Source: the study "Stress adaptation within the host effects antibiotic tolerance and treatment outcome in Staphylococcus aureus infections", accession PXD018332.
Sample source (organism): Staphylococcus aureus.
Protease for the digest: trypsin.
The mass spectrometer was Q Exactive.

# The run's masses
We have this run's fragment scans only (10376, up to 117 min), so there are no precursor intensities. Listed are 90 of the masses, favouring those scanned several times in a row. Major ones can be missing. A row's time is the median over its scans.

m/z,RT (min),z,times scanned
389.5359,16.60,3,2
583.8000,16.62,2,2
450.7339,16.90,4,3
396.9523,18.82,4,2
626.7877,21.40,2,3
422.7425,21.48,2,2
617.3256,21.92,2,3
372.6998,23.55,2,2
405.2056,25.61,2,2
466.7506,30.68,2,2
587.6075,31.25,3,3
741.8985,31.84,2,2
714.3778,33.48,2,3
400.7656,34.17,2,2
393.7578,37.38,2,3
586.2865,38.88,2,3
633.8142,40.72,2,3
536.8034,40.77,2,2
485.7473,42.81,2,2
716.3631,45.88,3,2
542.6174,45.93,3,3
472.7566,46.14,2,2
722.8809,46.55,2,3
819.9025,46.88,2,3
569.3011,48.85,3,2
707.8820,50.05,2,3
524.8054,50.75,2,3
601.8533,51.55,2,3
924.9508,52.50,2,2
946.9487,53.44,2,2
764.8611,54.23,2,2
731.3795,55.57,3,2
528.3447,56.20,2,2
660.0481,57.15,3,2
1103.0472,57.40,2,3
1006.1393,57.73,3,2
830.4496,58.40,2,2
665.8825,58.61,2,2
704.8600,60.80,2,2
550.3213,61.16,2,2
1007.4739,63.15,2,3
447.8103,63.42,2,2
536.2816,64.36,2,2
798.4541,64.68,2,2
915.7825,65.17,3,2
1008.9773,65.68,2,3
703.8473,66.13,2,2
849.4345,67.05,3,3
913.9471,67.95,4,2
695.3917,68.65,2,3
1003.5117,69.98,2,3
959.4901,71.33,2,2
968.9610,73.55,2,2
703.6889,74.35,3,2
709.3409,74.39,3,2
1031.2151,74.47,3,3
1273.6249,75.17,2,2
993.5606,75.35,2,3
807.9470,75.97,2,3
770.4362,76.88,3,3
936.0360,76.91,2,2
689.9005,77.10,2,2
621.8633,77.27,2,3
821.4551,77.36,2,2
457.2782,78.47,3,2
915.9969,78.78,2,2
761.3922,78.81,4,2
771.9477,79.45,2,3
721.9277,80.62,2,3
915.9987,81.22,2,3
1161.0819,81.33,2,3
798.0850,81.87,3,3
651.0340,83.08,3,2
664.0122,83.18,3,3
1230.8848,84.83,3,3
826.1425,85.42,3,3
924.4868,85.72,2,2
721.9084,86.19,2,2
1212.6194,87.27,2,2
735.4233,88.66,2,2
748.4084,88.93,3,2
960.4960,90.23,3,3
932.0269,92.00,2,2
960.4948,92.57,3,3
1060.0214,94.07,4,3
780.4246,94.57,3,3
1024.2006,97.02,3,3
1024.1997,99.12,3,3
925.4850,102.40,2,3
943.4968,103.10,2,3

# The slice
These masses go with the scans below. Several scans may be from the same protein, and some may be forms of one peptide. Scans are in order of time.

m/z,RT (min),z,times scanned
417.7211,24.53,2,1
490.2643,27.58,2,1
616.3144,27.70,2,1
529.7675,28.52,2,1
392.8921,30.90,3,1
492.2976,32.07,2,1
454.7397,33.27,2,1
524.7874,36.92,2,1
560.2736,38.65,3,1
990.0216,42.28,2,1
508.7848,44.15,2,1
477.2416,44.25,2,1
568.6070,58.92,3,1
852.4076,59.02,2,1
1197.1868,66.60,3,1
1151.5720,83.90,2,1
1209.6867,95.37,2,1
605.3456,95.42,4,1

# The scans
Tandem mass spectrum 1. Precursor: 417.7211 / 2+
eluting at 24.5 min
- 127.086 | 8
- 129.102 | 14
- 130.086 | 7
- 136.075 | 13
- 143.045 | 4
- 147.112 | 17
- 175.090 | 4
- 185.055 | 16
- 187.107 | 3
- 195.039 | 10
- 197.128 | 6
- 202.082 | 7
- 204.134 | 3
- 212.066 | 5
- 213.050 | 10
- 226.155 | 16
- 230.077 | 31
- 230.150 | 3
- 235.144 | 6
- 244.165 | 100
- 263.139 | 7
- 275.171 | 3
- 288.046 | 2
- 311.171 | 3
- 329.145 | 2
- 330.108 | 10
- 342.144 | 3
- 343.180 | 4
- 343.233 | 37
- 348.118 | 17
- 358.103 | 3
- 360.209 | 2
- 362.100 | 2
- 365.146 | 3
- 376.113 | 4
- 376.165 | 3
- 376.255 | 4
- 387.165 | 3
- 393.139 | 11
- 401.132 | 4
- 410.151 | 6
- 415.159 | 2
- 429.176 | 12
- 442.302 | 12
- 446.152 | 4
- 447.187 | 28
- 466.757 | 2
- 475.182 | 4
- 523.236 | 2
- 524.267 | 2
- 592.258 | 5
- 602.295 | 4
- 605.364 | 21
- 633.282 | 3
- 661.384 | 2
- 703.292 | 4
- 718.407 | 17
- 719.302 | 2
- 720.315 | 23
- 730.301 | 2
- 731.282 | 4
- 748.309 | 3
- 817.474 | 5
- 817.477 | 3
Identified fragments:
  147.112 y1 +K
  244.165 y2 +P
  343.233 y3 +V
  442.302 y4 +V
  605.364 y5 +Y
  360.209 y6^2 +N
  230.077 b2 +DN
  393.139 b3 +Y
  129.102 y1-H2O
  130.086 y1-NH3
  226.155 y2-H2O
  212.066 b2-H2O
  213.050 b2-NH3
  376.113 b3-NH3
  475.182 b4-NH3
  202.082 a2
  365.146 a3
  197.128 internal-VP
  235.144 internal-YV-CO
  263.139 internal-YV
  136.075 imm Y
ID: DNYVVPK, probability 0.99
Source protein: Bifunctional purine biosynthesis protein PurH (purH, P67543)

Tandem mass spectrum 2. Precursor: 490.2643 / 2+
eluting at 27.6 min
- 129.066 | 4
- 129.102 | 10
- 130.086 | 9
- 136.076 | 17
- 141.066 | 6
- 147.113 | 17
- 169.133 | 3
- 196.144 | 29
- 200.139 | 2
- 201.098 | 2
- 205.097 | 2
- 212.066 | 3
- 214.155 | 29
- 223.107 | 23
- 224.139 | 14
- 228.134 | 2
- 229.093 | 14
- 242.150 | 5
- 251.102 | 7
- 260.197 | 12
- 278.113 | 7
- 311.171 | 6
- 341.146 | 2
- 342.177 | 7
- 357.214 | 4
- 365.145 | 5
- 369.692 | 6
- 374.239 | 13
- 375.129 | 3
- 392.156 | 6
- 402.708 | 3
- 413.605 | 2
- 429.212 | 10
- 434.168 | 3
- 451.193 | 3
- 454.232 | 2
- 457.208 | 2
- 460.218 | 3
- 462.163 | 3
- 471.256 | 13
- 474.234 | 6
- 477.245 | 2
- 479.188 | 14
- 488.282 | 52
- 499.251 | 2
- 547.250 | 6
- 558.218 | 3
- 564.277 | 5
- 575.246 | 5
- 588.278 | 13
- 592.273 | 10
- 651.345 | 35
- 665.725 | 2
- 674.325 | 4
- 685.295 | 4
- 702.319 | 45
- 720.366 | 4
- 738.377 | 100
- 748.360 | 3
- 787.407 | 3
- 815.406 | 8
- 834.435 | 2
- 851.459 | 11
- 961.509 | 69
Identified fragments:
  147.113 y1 +K
  260.197 y2 +I
  374.239 y3 +N
  488.282 y4 +N
  651.345 y5 +Y
  738.377 y6 +S
  369.692 y6^2
  851.459 y7 +L
  242.150 b2 +QL
  129.102 y1-H2O
  130.086 y1-NH3
  357.214 y3-NH3
  471.256 y4-NH3
  720.366 y6-H2O
  834.435 y7-NH3
  224.139 b2-H2O
  311.171 b3-H2O
  474.234 b4-H2O
  588.278 b5-H2O
  702.319 b6-H2O
  815.406 b7-H2O
  214.155 a2
  200.139 internal-NI-CO
  201.098 internal-NN-CO
  223.107 internal-SY-CO
  228.134 internal-NI
  229.093 internal-NN
  251.102 internal-SY
  278.113 internal-YN
  342.177 internal-NNI
  365.145 internal-SYN
  392.156 internal-YNN
  479.188 internal-SYNN
  136.076 imm Y
ID: QLSYNNIK, probability 0.99
Source protein: Bifunctional purine biosynthesis protein PurH (purH, P67543)

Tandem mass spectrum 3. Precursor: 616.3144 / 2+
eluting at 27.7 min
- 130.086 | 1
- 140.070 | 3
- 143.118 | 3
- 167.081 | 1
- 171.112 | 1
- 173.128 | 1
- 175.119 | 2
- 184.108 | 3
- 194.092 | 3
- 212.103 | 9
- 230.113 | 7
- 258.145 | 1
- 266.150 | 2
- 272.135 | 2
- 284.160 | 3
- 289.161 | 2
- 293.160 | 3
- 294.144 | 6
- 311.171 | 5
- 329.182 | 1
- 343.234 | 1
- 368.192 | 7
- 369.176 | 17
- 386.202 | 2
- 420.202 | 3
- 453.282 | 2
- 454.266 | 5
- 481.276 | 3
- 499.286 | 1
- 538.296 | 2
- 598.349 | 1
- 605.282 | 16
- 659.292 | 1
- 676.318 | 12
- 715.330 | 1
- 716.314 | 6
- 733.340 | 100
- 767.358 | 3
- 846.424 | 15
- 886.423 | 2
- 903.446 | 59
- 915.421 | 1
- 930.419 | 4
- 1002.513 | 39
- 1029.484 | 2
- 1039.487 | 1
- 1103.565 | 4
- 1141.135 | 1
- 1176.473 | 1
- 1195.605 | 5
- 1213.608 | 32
Identified fragments:
  175.119 y1 +R
  289.161 y2 +N
  420.202 y3 +M
  605.282 y5 +GQ
  676.318 y6 +A
  733.340 y7 +G
  846.424 y8 +I
  903.446 y9 +G
  1002.513 y10 +V
  1103.565 y11 +T
  230.113 b2 +QT
  329.182 b3 +V
  386.202 b4 +G
  499.286 b5 +I
  272.135 y2-NH3
  659.292 y6-NH3
  716.314 y7-NH3
  886.423 y9-NH3
  212.103 b2-H2O
  311.171 b3-H2O
  368.192 b4-H2O
  369.176 b4-NH3
  481.276 b5-H2O
  538.296 b6-H2O
  143.118 internal-GI-CO
  171.112 internal-GI
  258.145 internal-TVG
ID: QTVGIGAGQMNR, probability 0.99
Source protein: Bifunctional purine biosynthesis protein PurH (purH, P67543)

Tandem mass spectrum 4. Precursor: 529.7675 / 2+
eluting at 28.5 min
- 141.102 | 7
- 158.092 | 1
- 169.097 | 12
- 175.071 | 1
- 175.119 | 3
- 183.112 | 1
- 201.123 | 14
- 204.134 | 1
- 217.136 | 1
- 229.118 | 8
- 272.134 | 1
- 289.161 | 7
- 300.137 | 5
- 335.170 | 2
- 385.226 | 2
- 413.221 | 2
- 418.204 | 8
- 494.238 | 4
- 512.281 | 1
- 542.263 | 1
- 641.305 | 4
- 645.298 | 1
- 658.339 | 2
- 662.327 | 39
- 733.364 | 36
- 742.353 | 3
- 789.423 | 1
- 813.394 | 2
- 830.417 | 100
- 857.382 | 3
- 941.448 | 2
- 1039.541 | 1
Identified fragments:
  175.119 y1 +R
  289.161 y2 +N
  418.204 y3 +E
  662.327 y5 +MI
  733.364 y6 +A
  830.417 y7 +P
  229.118 b2 +VE
  158.092 y1-NH3
  272.134 y2-NH3
  645.298 y5-NH3
  813.394 y7-NH3
  941.448 y8-H2O
  201.123 a2
  141.102 internal-PA-CO
  169.097 internal-PA
  300.137 internal-PAM
  413.221 internal-PAMI
  542.263 internal-PAMIE
ID: VEPAMIENR, probability 0.99
Source protein: Elongation factor P (efp, P64038)

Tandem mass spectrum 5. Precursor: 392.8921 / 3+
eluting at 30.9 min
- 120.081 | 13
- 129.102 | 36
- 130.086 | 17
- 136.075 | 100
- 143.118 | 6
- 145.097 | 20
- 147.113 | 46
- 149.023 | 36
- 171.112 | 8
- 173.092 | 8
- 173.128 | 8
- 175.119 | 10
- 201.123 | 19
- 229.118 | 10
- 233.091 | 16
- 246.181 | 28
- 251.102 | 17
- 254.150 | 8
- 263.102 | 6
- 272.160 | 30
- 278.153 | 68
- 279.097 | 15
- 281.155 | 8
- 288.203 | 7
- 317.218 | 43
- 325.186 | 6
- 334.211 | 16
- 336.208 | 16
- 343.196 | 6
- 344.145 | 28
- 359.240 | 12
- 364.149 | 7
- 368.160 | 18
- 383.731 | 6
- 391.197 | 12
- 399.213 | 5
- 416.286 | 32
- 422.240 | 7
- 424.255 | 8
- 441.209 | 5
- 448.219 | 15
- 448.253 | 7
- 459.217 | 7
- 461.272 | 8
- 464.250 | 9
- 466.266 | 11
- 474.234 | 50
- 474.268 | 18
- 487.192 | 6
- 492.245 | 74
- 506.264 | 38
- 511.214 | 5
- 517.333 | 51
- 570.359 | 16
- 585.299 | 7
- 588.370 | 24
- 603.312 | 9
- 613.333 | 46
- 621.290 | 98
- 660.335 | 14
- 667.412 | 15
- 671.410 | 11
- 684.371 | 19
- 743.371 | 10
Identified fragments:
  147.113 y1 +K
  246.181 y2 +V
  317.218 y3 +A
  416.286 y4 +V
  517.333 y5 +T
  588.370 y6 +A
  391.197 b3 +KFD
  492.245 b4 +T
  660.335 b6 +PA
  129.102 y1-H2O
  130.086 y1-NH3
  570.359 y6-H2O
  667.412 y7-H2O
  334.211 y7-H2O^2
  474.234 b4-H2O
  743.371 b7-H2O
  464.250 a4
  254.150 internal-ATV-H2O
  272.160 internal-ATV
  343.196 internal-ATVA
  364.149 internal-FDT
  120.081 imm F
ID: KFDTPATVAVK, probability 0.99
Source protein: a variant or close relative of Bifunctional purine biosynthesis protein PurH (purH, P67543)

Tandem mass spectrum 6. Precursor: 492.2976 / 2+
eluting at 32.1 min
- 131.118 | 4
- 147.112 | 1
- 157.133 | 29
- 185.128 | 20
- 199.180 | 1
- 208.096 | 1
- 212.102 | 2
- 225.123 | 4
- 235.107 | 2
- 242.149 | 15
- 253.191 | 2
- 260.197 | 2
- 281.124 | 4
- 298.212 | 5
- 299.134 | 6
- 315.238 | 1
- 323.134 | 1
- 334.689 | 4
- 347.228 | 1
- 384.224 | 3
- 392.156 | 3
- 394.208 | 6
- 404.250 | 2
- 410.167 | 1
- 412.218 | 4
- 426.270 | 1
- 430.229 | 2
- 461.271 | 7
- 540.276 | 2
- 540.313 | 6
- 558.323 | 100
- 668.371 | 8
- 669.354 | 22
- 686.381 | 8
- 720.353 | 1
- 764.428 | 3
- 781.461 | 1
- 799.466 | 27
Identified fragments:
  147.112 y1 +K
  260.197 y2 +I
  347.228 y3 +S
  404.250 y4 +G
  461.271 y5 +G
  558.323 y6 +P
  686.381 y7 +Q
  799.466 y8 +I
  185.128 b2 +AI
  298.212 b3 +I
  426.270 b4 +Q
  540.313 y6-H2O
  668.371 y7-H2O
  669.354 y7-NH3
  334.689 y7-H2O^2
  781.461 y8-H2O
  157.133 a2
  212.102 internal-PGG
  242.149 internal-IQ
  299.134 internal-PGGS
  412.218 internal-PGGSI
ID: AIIQPGGSIK, probability 0.99
Source protein: Bifunctional purine biosynthesis protein PurH (purH, P67543)

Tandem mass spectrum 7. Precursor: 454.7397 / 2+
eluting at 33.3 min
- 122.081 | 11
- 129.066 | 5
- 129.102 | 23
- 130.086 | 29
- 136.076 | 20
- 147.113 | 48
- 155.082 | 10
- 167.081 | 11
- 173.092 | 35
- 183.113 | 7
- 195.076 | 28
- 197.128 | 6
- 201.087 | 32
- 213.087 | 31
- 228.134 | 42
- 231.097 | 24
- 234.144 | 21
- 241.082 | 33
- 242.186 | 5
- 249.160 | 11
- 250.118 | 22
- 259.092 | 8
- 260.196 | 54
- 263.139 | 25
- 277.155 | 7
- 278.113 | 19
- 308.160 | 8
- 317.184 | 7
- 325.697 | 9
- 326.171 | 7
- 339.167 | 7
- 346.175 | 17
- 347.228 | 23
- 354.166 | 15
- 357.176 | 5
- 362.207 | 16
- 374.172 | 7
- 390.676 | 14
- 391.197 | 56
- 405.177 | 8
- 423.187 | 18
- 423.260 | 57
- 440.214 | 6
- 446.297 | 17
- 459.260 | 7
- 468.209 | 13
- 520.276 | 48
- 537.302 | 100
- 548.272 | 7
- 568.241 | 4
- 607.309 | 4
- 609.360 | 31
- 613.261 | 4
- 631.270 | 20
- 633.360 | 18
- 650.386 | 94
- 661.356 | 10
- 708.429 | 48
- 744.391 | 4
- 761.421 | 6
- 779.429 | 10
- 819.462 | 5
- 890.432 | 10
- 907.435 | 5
Identified fragments:
  147.113 y1 +K
  260.196 y2 +L
  423.260 y3 +Y
  537.302 y4 +N
  650.386 y5 +L
  325.697 y5^2
  779.429 y6 +E
  259.092 b2 +EE
  129.102 y1-H2O
  130.086 y1-NH3
  242.186 y2-H2O
  520.276 y4-NH3
  633.360 y5-NH3
  317.184 y5-NH3^2
  761.421 y6-H2O
  241.082 b2-H2O
  354.166 b3-H2O
  468.209 b4-H2O
  631.270 b5-H2O
  231.097 a2
  228.134 internal-LN
  249.160 internal-YL-CO
  250.118 internal-NY-CO
  277.155 internal-YL
  278.113 internal-NY
  339.167 internal-ELN-H2O
  357.176 internal-ELN
  391.197 internal-LNY
  136.076 imm Y
ID: EELNYLK, probability 0.99
Source protein: Elongation factor P (efp, P64038)
Looks chimeric with: AEVYVLSK, 2+, precursor 454.76. Ions: b2 201.087, y2 234.144, y3 347.228, y4 446.297, y5 609.360, y6 708.429

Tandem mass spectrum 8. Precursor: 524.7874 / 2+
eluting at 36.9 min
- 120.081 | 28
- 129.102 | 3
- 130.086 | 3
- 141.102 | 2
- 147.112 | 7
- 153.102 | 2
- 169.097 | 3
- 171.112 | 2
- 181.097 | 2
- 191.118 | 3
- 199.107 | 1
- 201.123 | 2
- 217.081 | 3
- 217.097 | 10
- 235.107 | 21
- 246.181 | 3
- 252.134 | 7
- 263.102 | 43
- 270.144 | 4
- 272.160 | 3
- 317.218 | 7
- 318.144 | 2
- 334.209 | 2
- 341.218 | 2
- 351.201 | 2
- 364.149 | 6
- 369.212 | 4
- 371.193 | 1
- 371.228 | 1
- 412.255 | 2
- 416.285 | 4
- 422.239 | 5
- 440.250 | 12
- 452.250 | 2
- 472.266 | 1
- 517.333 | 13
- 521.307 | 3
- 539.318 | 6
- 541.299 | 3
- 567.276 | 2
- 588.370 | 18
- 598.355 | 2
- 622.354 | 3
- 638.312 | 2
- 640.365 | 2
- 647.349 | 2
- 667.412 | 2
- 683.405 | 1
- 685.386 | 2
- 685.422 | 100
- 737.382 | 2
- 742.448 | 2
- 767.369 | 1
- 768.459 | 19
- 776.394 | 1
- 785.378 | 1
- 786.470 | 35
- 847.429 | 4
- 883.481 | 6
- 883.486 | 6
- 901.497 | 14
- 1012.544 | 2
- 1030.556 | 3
Relative to scan 5, this peptide measures about 128.09 Da lighter. Recurring here: scan 5's y1, y2, y3, y4, y5 and y6. Moved by the same mass: that scan's b3 to 263.102 (b2 here), b4 to 364.149 (b3 here).
Identified fragments:
  147.112 y1 +K
  246.181 y2 +V
  317.218 y3 +A
  416.285 y4 +V
  517.333 y5 +T
  588.370 y6 +A
  685.422 y7 +P
  786.470 y8 +T
  901.497 y9 +D
  263.102 b2 +FD
  364.149 b3 +T
  129.102 y1-H2O
  130.086 y1-NH3
  667.412 y7-H2O
  334.209 y7-H2O^2
  768.459 y8-H2O
  883.486 y9-H2O
  785.378 b8-H2O
  235.107 a2
  141.102 internal-PA-CO
  169.097 internal-PA
  171.112 internal-VA
  181.097 internal-TP-H2O
  199.107 internal-TP
  201.123 internal-TV
  217.081 internal-DT
  252.134 internal-TPA-H2O
  270.144 internal-TPA
  272.160 internal-ATV
  369.212 internal-PATV
  371.193 internal-TPAT
  371.228 internal-TVAV
  440.250 internal-PATVA
  539.318 internal-PATVAV
  120.081 imm F
ID: FDTPATVAVK, probability 0.99
Source protein: a variant or close relative of Bifunctional purine biosynthesis protein PurH (purH, P67543)

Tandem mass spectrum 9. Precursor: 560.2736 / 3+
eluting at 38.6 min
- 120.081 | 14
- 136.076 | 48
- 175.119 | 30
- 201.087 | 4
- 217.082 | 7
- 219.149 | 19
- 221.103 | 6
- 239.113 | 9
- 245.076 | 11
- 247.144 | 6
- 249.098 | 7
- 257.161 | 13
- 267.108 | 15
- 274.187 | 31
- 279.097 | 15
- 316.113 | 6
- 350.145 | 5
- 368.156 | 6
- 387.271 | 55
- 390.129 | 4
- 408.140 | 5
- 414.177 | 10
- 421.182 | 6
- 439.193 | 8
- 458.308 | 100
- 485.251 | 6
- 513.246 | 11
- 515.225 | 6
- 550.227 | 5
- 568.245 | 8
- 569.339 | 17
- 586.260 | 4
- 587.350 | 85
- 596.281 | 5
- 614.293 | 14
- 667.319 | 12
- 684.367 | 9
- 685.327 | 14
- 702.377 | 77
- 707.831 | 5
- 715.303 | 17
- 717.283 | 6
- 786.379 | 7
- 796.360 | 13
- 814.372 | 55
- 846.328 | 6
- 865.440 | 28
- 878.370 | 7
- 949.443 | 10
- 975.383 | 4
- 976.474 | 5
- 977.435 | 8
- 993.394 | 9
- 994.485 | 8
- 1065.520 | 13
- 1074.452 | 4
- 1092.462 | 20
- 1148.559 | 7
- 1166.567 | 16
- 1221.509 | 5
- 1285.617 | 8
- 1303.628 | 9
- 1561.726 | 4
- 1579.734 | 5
Identified fragments:
  175.119 y1 +R
  274.187 y2 +V
  387.271 y3 +I
  458.308 y4 +A
  587.350 y5 +E
  702.377 y6 +D
  865.440 y7 +Y
  994.485 y8 +E
  1065.520 y9 +A
  1166.567 y10 +T
  1303.628 y11 +H
  1579.734 y13 +FE
  247.144 b2 +VF
  513.246 b4 +EH
  614.293 b5 +T
  685.327 b6 +A
  814.372 b7 +E
  977.435 b8 +Y
  1092.462 b9 +D
  1221.509 b10 +E
  257.161 y2-NH3
  569.339 y5-H2O
  684.367 y6-H2O
  976.474 y8-H2O
  1148.559 y10-H2O
  1285.617 y11-H2O
  707.831 y12-H2O^2
  1561.726 y13-H2O
  596.281 b5-H2O
  667.319 b6-H2O
  796.360 b7-H2O
  1074.452 b9-H2O
  219.149 a2
  485.251 a4
  786.379 a7
  949.443 a8
  201.087 internal-AE
  217.082 internal-DE-CO
  221.103 internal-HT-H2O
  239.113 internal-HT
  245.076 internal-DE
  249.098 internal-EH-H2O
  267.108 internal-EH
  279.097 internal-YD
  316.113 internal-DEA
  350.145 internal-EHT-H2O
  368.156 internal-EHT
  390.129 internal-EYD-H2O
  408.140 internal-EYD
  414.177 internal-FEH
  439.193 internal-EHTA
  515.225 internal-FEHT
  120.081 imm F
  136.076 imm Y
ID: VFEHTAEYDEAIVR, probability 0.99
Source protein: Bifunctional purine biosynthesis protein PurH (purH, P67543)

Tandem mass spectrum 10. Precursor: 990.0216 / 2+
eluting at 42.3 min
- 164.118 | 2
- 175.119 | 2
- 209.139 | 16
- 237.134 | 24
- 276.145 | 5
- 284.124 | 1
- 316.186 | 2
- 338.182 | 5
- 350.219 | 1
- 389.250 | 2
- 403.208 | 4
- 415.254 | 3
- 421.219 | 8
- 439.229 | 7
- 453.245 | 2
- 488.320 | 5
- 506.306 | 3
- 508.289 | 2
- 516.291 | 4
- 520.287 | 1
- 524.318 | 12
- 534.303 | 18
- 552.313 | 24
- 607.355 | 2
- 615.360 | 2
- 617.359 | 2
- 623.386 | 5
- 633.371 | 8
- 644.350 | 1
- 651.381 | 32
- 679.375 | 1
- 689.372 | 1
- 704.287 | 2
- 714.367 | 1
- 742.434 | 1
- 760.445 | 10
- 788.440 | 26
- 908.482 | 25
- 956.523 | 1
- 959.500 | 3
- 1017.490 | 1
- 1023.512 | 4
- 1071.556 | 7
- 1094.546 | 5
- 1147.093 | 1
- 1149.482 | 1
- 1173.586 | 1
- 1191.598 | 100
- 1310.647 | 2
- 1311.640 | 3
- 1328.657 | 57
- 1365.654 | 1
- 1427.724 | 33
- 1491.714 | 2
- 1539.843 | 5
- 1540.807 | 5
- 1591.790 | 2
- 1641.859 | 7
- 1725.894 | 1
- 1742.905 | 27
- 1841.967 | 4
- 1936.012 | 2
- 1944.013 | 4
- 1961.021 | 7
Identified fragments:
  175.119 y1 +R
  389.250 y3 +LT
  488.320 y4 +V
  617.359 y5 +E
  908.482 y7 +YQ
  1023.512 y8 +D
  1094.546 y9 +A
  1191.598 y10 +P
  1328.657 y11 +H
  1427.724 y12 +V
  714.367 y12^2
  1540.807 y13 +I
  1641.859 y14 +T
  1742.905 y15 +T
  1841.967 y16 +V
  237.134 b2 +HV
  338.182 b3 +T
  439.229 b4 +T
  552.313 b5 +I
  651.381 b6 +V
  788.440 b7 +H
  956.523 b9 +PA
  1071.556 b10 +D
  1491.714 b13 +YQE
  1173.586 y10-H2O
  1310.647 y11-H2O
  1311.640 y11-NH3
  421.219 b4-H2O
  534.303 b5-H2O
  633.371 b6-H2O
  209.139 a2
  524.318 a5
  623.386 a6
  760.445 a7
  284.124 internal-PAD
  316.186 internal-TTI
  350.219 internal-IVH
  415.254 internal-VTTI
  704.287 internal-PADYQE
ID: HVTTIVHPADYQEVLTR, probability 0.99
Source protein: a variant or close relative of Bifunctional purine biosynthesis protein PurH (purH, P67543)

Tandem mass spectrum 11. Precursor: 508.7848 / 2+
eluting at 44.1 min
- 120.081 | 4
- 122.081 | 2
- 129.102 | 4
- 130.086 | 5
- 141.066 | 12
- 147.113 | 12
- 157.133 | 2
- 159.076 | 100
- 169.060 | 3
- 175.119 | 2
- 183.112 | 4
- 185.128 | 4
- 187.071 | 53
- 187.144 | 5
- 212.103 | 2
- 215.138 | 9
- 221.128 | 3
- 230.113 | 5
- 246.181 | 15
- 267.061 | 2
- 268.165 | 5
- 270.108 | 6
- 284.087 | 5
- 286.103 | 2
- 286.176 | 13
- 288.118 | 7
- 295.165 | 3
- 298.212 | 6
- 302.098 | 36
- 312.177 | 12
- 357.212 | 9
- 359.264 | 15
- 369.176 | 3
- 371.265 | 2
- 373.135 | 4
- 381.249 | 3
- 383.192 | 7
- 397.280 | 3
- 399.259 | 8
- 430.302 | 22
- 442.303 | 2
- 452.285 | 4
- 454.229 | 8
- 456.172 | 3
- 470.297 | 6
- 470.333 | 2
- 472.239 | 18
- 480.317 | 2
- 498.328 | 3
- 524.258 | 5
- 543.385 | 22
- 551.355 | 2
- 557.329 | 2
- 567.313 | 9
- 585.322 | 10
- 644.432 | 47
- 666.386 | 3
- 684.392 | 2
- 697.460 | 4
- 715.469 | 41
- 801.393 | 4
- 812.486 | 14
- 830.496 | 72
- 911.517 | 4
Identified fragments:
  147.113 y1 +K
  246.181 y2 +V
  359.264 y3 +L
  430.302 y4 +A
  543.385 y5 +L
  644.432 y6 +T
  715.469 y7 +A
  830.496 y8 +D
  187.071 b2 +DA
  302.098 b3 +D
  373.135 b4 +A
  129.102 y1-H2O
  130.086 y1-NH3
  697.460 y7-H2O
  812.486 y8-H2O
  169.060 b2-H2O
  284.087 b3-H2O
  456.172 b5-H2O
  159.076 a2
  157.133 internal-LA-CO
  185.128 internal-LA
  187.144 internal-TL-CO
  215.138 internal-TL
  268.165 internal-ATL-H2O
  270.108 internal-DAT-H2O
  286.176 internal-ATL
  288.118 internal-DAT
  298.212 internal-LAL
  357.212 internal-ATLA
  397.280 internal-LALV
  399.259 internal-TLAL
ID: DADATLALVK, probability 0.99
Source protein: Bifunctional purine biosynthesis protein PurH (purH, P67543)

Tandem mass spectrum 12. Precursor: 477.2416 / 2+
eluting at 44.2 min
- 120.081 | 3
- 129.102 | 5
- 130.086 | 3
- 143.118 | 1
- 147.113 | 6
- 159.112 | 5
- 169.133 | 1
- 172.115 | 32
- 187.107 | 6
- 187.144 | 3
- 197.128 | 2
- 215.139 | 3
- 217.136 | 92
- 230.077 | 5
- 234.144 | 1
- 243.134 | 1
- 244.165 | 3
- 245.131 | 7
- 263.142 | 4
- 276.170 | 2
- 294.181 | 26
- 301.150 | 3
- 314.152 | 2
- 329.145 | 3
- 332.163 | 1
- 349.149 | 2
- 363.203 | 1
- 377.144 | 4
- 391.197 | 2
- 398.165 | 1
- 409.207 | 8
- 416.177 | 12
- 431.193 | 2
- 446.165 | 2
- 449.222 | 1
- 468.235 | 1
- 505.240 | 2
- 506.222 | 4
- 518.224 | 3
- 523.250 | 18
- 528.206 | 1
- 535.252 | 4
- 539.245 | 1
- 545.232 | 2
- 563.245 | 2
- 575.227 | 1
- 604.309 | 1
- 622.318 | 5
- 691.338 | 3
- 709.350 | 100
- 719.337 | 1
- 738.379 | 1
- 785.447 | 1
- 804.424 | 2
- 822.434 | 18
Identified fragments:
  147.113 y1 +K
  294.181 y2 +F
  409.207 y3 +D
  523.250 y4 +N
  622.318 y5 +V
  709.350 y6 +S
  822.434 y7 +I
  245.131 b2 +MI
  332.163 b3 +S
  129.102 y1-H2O
  130.086 y1-NH3
  276.170 y2-H2O
  391.197 y3-H2O
  505.240 y4-H2O
  506.222 y4-NH3
  604.309 y5-H2O
  691.338 y6-H2O
  804.424 y7-H2O
  314.152 b3-H2O
  217.136 a2
  468.235 parent-H2O^2
  159.112 internal-SV-CO
  187.107 internal-SV
  230.077 internal-ND
  301.150 internal-SVN
  329.145 internal-VND
  377.144 internal-NDF
  416.177 internal-SVND
  120.081 imm F
ID: MISVNDFK, probability 0.99
Source protein: Elongation factor P (efp, P64038)

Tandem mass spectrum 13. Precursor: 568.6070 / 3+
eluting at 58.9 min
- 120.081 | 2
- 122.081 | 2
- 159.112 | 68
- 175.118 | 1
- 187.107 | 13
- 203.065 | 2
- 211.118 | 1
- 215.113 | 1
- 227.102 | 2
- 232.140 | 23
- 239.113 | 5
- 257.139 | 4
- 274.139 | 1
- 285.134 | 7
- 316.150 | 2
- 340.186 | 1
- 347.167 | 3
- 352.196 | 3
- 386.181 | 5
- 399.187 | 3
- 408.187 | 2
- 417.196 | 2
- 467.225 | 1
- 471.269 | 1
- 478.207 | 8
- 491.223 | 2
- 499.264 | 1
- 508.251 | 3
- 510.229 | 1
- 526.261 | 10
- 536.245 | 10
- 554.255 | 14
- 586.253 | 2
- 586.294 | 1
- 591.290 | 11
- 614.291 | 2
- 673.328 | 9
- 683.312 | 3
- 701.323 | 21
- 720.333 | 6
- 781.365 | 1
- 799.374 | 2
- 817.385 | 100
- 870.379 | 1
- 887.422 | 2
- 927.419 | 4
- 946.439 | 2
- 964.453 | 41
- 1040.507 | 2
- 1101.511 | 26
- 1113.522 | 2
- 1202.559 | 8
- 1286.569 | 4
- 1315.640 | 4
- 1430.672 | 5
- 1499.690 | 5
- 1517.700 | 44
Identified fragments:
  175.118 y1 +R
  232.140 y2 +G
  347.167 y3 +D
  478.207 y4 +M
  591.290 y5 +I
  720.333 y6 +E
  817.385 y7 +P
  964.453 y8 +F
  1101.511 y9 +H
  1202.559 y10 +T
  1315.640 y11 +L
  1430.672 y12 +D
  1517.700 y13 +S
  187.107 b2 +SV
  274.139 b3 +S
  887.422 b8
  1113.522 b10 +PE
  215.113 y2-NH3
  799.374 y7-H2O
  946.439 y8-H2O
  1499.690 y13-H2O
  159.112 a2
  203.065 internal-SD
  211.118 internal-TH-CO
  227.102 internal-PE
  239.113 internal-TH
  257.139 internal-HF-CO
  285.134 internal-HF
  316.150 internal-SDL
  340.186 internal-PEI
  352.196 internal-LTH
  386.181 internal-THF
  417.196 internal-SDLT
  467.225 internal-DLTH
  499.264 internal-LTHF
  586.253 internal-PEIMD
  120.081 imm F
ID: SVSDLTHFPEIMDGR, probability 0.99
Source protein: Bifunctional purine biosynthesis protein PurH (purH, P67543)

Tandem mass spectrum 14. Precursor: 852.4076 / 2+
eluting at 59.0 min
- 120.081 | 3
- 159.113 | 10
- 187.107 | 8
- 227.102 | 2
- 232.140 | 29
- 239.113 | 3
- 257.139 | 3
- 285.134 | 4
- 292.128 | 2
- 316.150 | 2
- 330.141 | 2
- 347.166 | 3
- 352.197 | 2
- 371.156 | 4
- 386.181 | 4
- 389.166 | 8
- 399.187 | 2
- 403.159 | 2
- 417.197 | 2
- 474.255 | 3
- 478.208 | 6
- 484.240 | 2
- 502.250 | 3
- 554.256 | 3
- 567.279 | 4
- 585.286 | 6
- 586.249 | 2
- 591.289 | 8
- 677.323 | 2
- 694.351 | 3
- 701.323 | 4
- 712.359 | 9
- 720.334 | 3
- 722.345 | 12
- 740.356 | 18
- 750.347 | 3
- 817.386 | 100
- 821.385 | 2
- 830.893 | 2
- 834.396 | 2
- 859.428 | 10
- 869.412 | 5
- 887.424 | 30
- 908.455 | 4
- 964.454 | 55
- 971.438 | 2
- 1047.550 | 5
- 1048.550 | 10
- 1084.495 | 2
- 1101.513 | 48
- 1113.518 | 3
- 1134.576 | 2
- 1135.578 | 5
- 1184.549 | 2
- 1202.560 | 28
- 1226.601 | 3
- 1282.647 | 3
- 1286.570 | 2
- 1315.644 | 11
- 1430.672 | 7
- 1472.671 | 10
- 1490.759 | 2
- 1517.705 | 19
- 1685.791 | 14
Same neutral mass as scan 13, at another charge and at about the same time. The peaks in common include that scan's y6, y7, y8, y9, y10, y11, y12 and y13.
Identified fragments:
  232.140 y2 +GR
  347.166 y3 +D
  478.208 y4 +M
  591.289 y5 +I
  720.334 y6 +E
  817.386 y7 +P
  964.454 y8 +F
  1101.513 y9 +H
  1202.560 y10 +T
  1315.644 y11 +L
  1430.672 y12 +D
  1517.705 y13 +S
  187.107 b2 +SV
  389.166 b4 +SD
  502.250 b5 +L
  740.356 b7 +TH
  887.424 b8 +F
  1113.518 b10 +PE
  1226.601 b11 +I
  1472.671 b13 +MD
  330.141 y3-NH3
  1084.495 y9-NH3
  1184.549 y10-H2O
  750.347 y13-H2O^2
  371.156 b4-H2O
  484.240 b5-H2O
  585.286 b6-H2O
  722.345 b7-H2O
  869.412 b8-H2O
  159.113 a2
  474.255 a5
  712.359 a7
  859.428 a8
  227.102 internal-PE
  239.113 internal-TH
  257.139 internal-HF-CO
  285.134 internal-HF
  316.150 internal-SDL
  352.197 internal-LTH
  386.181 internal-THF
  417.197 internal-SDLT
  586.249 internal-PEIMD
  120.081 imm F
ID: SVSDLTHFPEIMDGR, probability 0.99
Source protein: Bifunctional purine biosynthesis protein PurH (purH, P67543)

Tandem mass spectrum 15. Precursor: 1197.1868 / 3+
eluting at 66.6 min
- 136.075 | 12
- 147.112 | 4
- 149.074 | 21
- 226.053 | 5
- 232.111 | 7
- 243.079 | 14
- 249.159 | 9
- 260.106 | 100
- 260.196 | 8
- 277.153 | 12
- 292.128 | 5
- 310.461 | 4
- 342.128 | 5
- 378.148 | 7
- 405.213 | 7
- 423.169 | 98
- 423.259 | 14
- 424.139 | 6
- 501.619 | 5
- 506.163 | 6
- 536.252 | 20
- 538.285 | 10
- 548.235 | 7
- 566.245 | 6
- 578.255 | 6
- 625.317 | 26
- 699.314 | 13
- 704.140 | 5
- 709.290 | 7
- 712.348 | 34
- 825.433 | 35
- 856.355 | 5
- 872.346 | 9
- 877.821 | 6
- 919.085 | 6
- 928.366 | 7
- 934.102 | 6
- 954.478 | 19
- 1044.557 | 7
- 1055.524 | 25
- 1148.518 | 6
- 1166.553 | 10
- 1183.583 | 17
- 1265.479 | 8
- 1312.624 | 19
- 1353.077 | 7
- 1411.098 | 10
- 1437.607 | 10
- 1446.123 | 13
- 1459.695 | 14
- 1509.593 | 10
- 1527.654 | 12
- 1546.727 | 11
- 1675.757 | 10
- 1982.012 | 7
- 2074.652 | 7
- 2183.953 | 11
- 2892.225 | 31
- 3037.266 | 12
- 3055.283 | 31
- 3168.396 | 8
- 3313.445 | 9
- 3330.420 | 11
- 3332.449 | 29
Identified fragments:
  147.112 y1 +K
  260.196 y2 +L
  423.259 y3 +Y
  538.285 y4 +D
  625.317 y5 +S
  712.348 y6 +S
  825.433 y7 +L
  954.478 y8 +E
  1055.524 y9 +T
  1183.583 y10 +Q
  1312.624 y11 +E
  1459.695 y12 +F
  1546.727 y13 +S
  1675.757 y14 +E
  1353.077 y23^2
  1446.123 y25^2 +AD
  1527.654 y26^2 +Y
  3330.420 y28 +YL
  260.106 b2 +MQ
  423.169 b3 +Y
  536.252 b4 +L
  699.314 b5 +Y
  1166.553 y10-NH3
  1437.607 y25-NH3^2
  3037.266 y26-NH3
  243.079 b2-NH3
  232.111 a2
  249.159 internal-YL-CO
  277.153 internal-YL
  292.128 internal-QY
  405.213 internal-QYL
  136.075 imm Y
ID: MQYLYADGDNHVFMDNESFEQTELSSDYLK, probability 0.99
Source protein: Elongation factor P (efp, P64038)

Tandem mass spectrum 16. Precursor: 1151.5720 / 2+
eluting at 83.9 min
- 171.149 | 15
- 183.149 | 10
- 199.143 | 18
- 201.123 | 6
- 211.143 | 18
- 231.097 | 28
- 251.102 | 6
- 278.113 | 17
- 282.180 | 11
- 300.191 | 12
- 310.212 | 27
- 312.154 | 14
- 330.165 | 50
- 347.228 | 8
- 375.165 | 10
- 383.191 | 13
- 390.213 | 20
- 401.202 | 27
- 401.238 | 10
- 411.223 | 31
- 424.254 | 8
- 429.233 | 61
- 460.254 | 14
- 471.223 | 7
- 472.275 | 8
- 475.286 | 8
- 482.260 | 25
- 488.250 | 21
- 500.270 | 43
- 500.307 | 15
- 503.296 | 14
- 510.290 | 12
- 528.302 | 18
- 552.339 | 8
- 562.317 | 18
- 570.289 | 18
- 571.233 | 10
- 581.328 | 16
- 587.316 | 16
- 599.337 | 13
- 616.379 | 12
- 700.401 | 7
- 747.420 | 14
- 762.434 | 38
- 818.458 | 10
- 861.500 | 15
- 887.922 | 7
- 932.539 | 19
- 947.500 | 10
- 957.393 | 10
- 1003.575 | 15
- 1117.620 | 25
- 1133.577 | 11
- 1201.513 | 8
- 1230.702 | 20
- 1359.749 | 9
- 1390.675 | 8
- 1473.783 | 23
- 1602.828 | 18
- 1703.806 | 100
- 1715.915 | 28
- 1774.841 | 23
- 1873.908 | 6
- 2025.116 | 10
Identified fragments:
  390.213 y3 +GWK
  503.296 y4 +L
  616.379 y5 +L
  747.420 y6 +M
  818.458 y7 +A
  947.500 y8 +E
  1133.577 y9 +W
  1390.675 y11 +EQ
  1703.806 y14 +PTD
  1774.841 y15 +A
  887.922 y15^2
  1873.908 y16 +V
  199.143 b2 +VV
  300.191 b3 +T
  429.233 b4 +E
  528.302 b5 +V
  599.337 b6 +A
  282.180 b3-H2O
  411.223 b4-H2O
  510.290 b5-H2O
  581.328 b6-H2O
  171.149 a2
  401.238 a4
  500.307 a5
  312.154 internal-VTE-H2O
  330.165 internal-VTE
  401.202 internal-TEVA
  571.233 internal-PTDEQ
ID: VVTEVAPTDEQWEAMLLGWK, probability 0.99
Source protein: Bifunctional purine biosynthesis protein PurH (purH, P67543)

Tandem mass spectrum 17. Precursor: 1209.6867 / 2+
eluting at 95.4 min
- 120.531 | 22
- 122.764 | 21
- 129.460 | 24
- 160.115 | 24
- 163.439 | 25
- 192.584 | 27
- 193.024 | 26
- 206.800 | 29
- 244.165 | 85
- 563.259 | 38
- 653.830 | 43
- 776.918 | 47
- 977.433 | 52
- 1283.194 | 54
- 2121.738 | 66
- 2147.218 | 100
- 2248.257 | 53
Identified fragments:
  244.165 y2 +PK
  2147.218 y19
  2248.257 y20 +T
ID: AVTPELAEQLHSIFLEVIIAPK, probability 0.60
Source protein: Bifunctional purine biosynthesis protein PurH (purH, P67543), if the peptide is right

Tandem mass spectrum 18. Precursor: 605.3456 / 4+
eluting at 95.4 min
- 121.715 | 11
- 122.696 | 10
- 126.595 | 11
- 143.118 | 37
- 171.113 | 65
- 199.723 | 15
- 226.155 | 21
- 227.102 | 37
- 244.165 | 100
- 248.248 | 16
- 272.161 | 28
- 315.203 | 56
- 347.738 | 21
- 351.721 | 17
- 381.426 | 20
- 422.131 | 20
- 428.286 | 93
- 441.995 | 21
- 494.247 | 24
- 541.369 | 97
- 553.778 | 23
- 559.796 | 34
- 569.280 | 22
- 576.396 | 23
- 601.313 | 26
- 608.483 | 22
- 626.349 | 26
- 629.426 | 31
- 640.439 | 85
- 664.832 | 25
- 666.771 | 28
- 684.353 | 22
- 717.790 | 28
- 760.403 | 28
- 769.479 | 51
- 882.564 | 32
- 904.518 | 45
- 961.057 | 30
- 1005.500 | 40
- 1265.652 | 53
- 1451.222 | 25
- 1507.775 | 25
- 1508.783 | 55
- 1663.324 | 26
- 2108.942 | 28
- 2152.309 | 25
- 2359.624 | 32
Identified fragments:
  244.165 y2 +PK
  315.203 y3 +A
  428.286 y4 +I
  541.369 y5 +I
  640.439 y6 +V
  769.479 y7 +E
  882.564 y8 +L
  904.518 y16^2
  961.057 y17^2 +L
  171.113 b2 +AV
  272.161 b3 +T
  226.155 y2-H2O
  143.118 a2
  227.102 internal-PE
ID: AVTPELAEQLHSIFLEVIIAPK, probability 0.99
Source protein: Bifunctional purine biosynthesis protein PurH (purH, P67543)

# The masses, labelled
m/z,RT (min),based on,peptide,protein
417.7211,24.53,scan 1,DNYVVPK,purH
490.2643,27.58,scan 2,QLSYNNIK,purH
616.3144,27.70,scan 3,QTVGIGAGQMNR,purH
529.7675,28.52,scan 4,VEPAMIENR,efp
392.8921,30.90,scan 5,KFDTPATVAVK,a variant or close relative of purH
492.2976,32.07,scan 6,AIIQPGGSIK,purH
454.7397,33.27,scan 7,EELNYLK,efp
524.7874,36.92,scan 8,FDTPATVAVK,a variant or close relative of purH
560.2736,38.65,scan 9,VFEHTAEYDEAIVR,purH
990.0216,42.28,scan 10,HVTTIVHPADYQEVLTR,a variant or close relative of purH
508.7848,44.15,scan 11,DADATLALVK,purH
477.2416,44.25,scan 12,MISVNDFK,efp
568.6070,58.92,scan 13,SVSDLTHFPEIMDGR,purH
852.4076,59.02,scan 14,SVSDLTHFPEIMDGR,purH
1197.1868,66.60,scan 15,MQYLYADGDNHVFMDNESFEQTELSSDYLK,efp
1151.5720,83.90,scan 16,VVTEVAPTDEQWEAMLLGWK,purH
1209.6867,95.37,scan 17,AVTPELAEQLHSIFLEVIIAPK (uncertain),"purH, if the peptide is right"
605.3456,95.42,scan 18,AVTPELAEQLHSIFLEVIIAPK,purH

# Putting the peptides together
- Scans 1, 2, 3, 5, 6, 8, 9, 10, 11, 13, 14, 16 and 18: 12 peptides of Bifunctional purine biosynthesis protein PurH (purH, P67543) or of its close relatives. Scan 17 may belong here too.
- Scans 4, 7, 12 and 15: 4 peptides of Elongation factor P (efp, P64038). These scans cover residues 1-8, 60-68 and 70-106 of its 185 residues.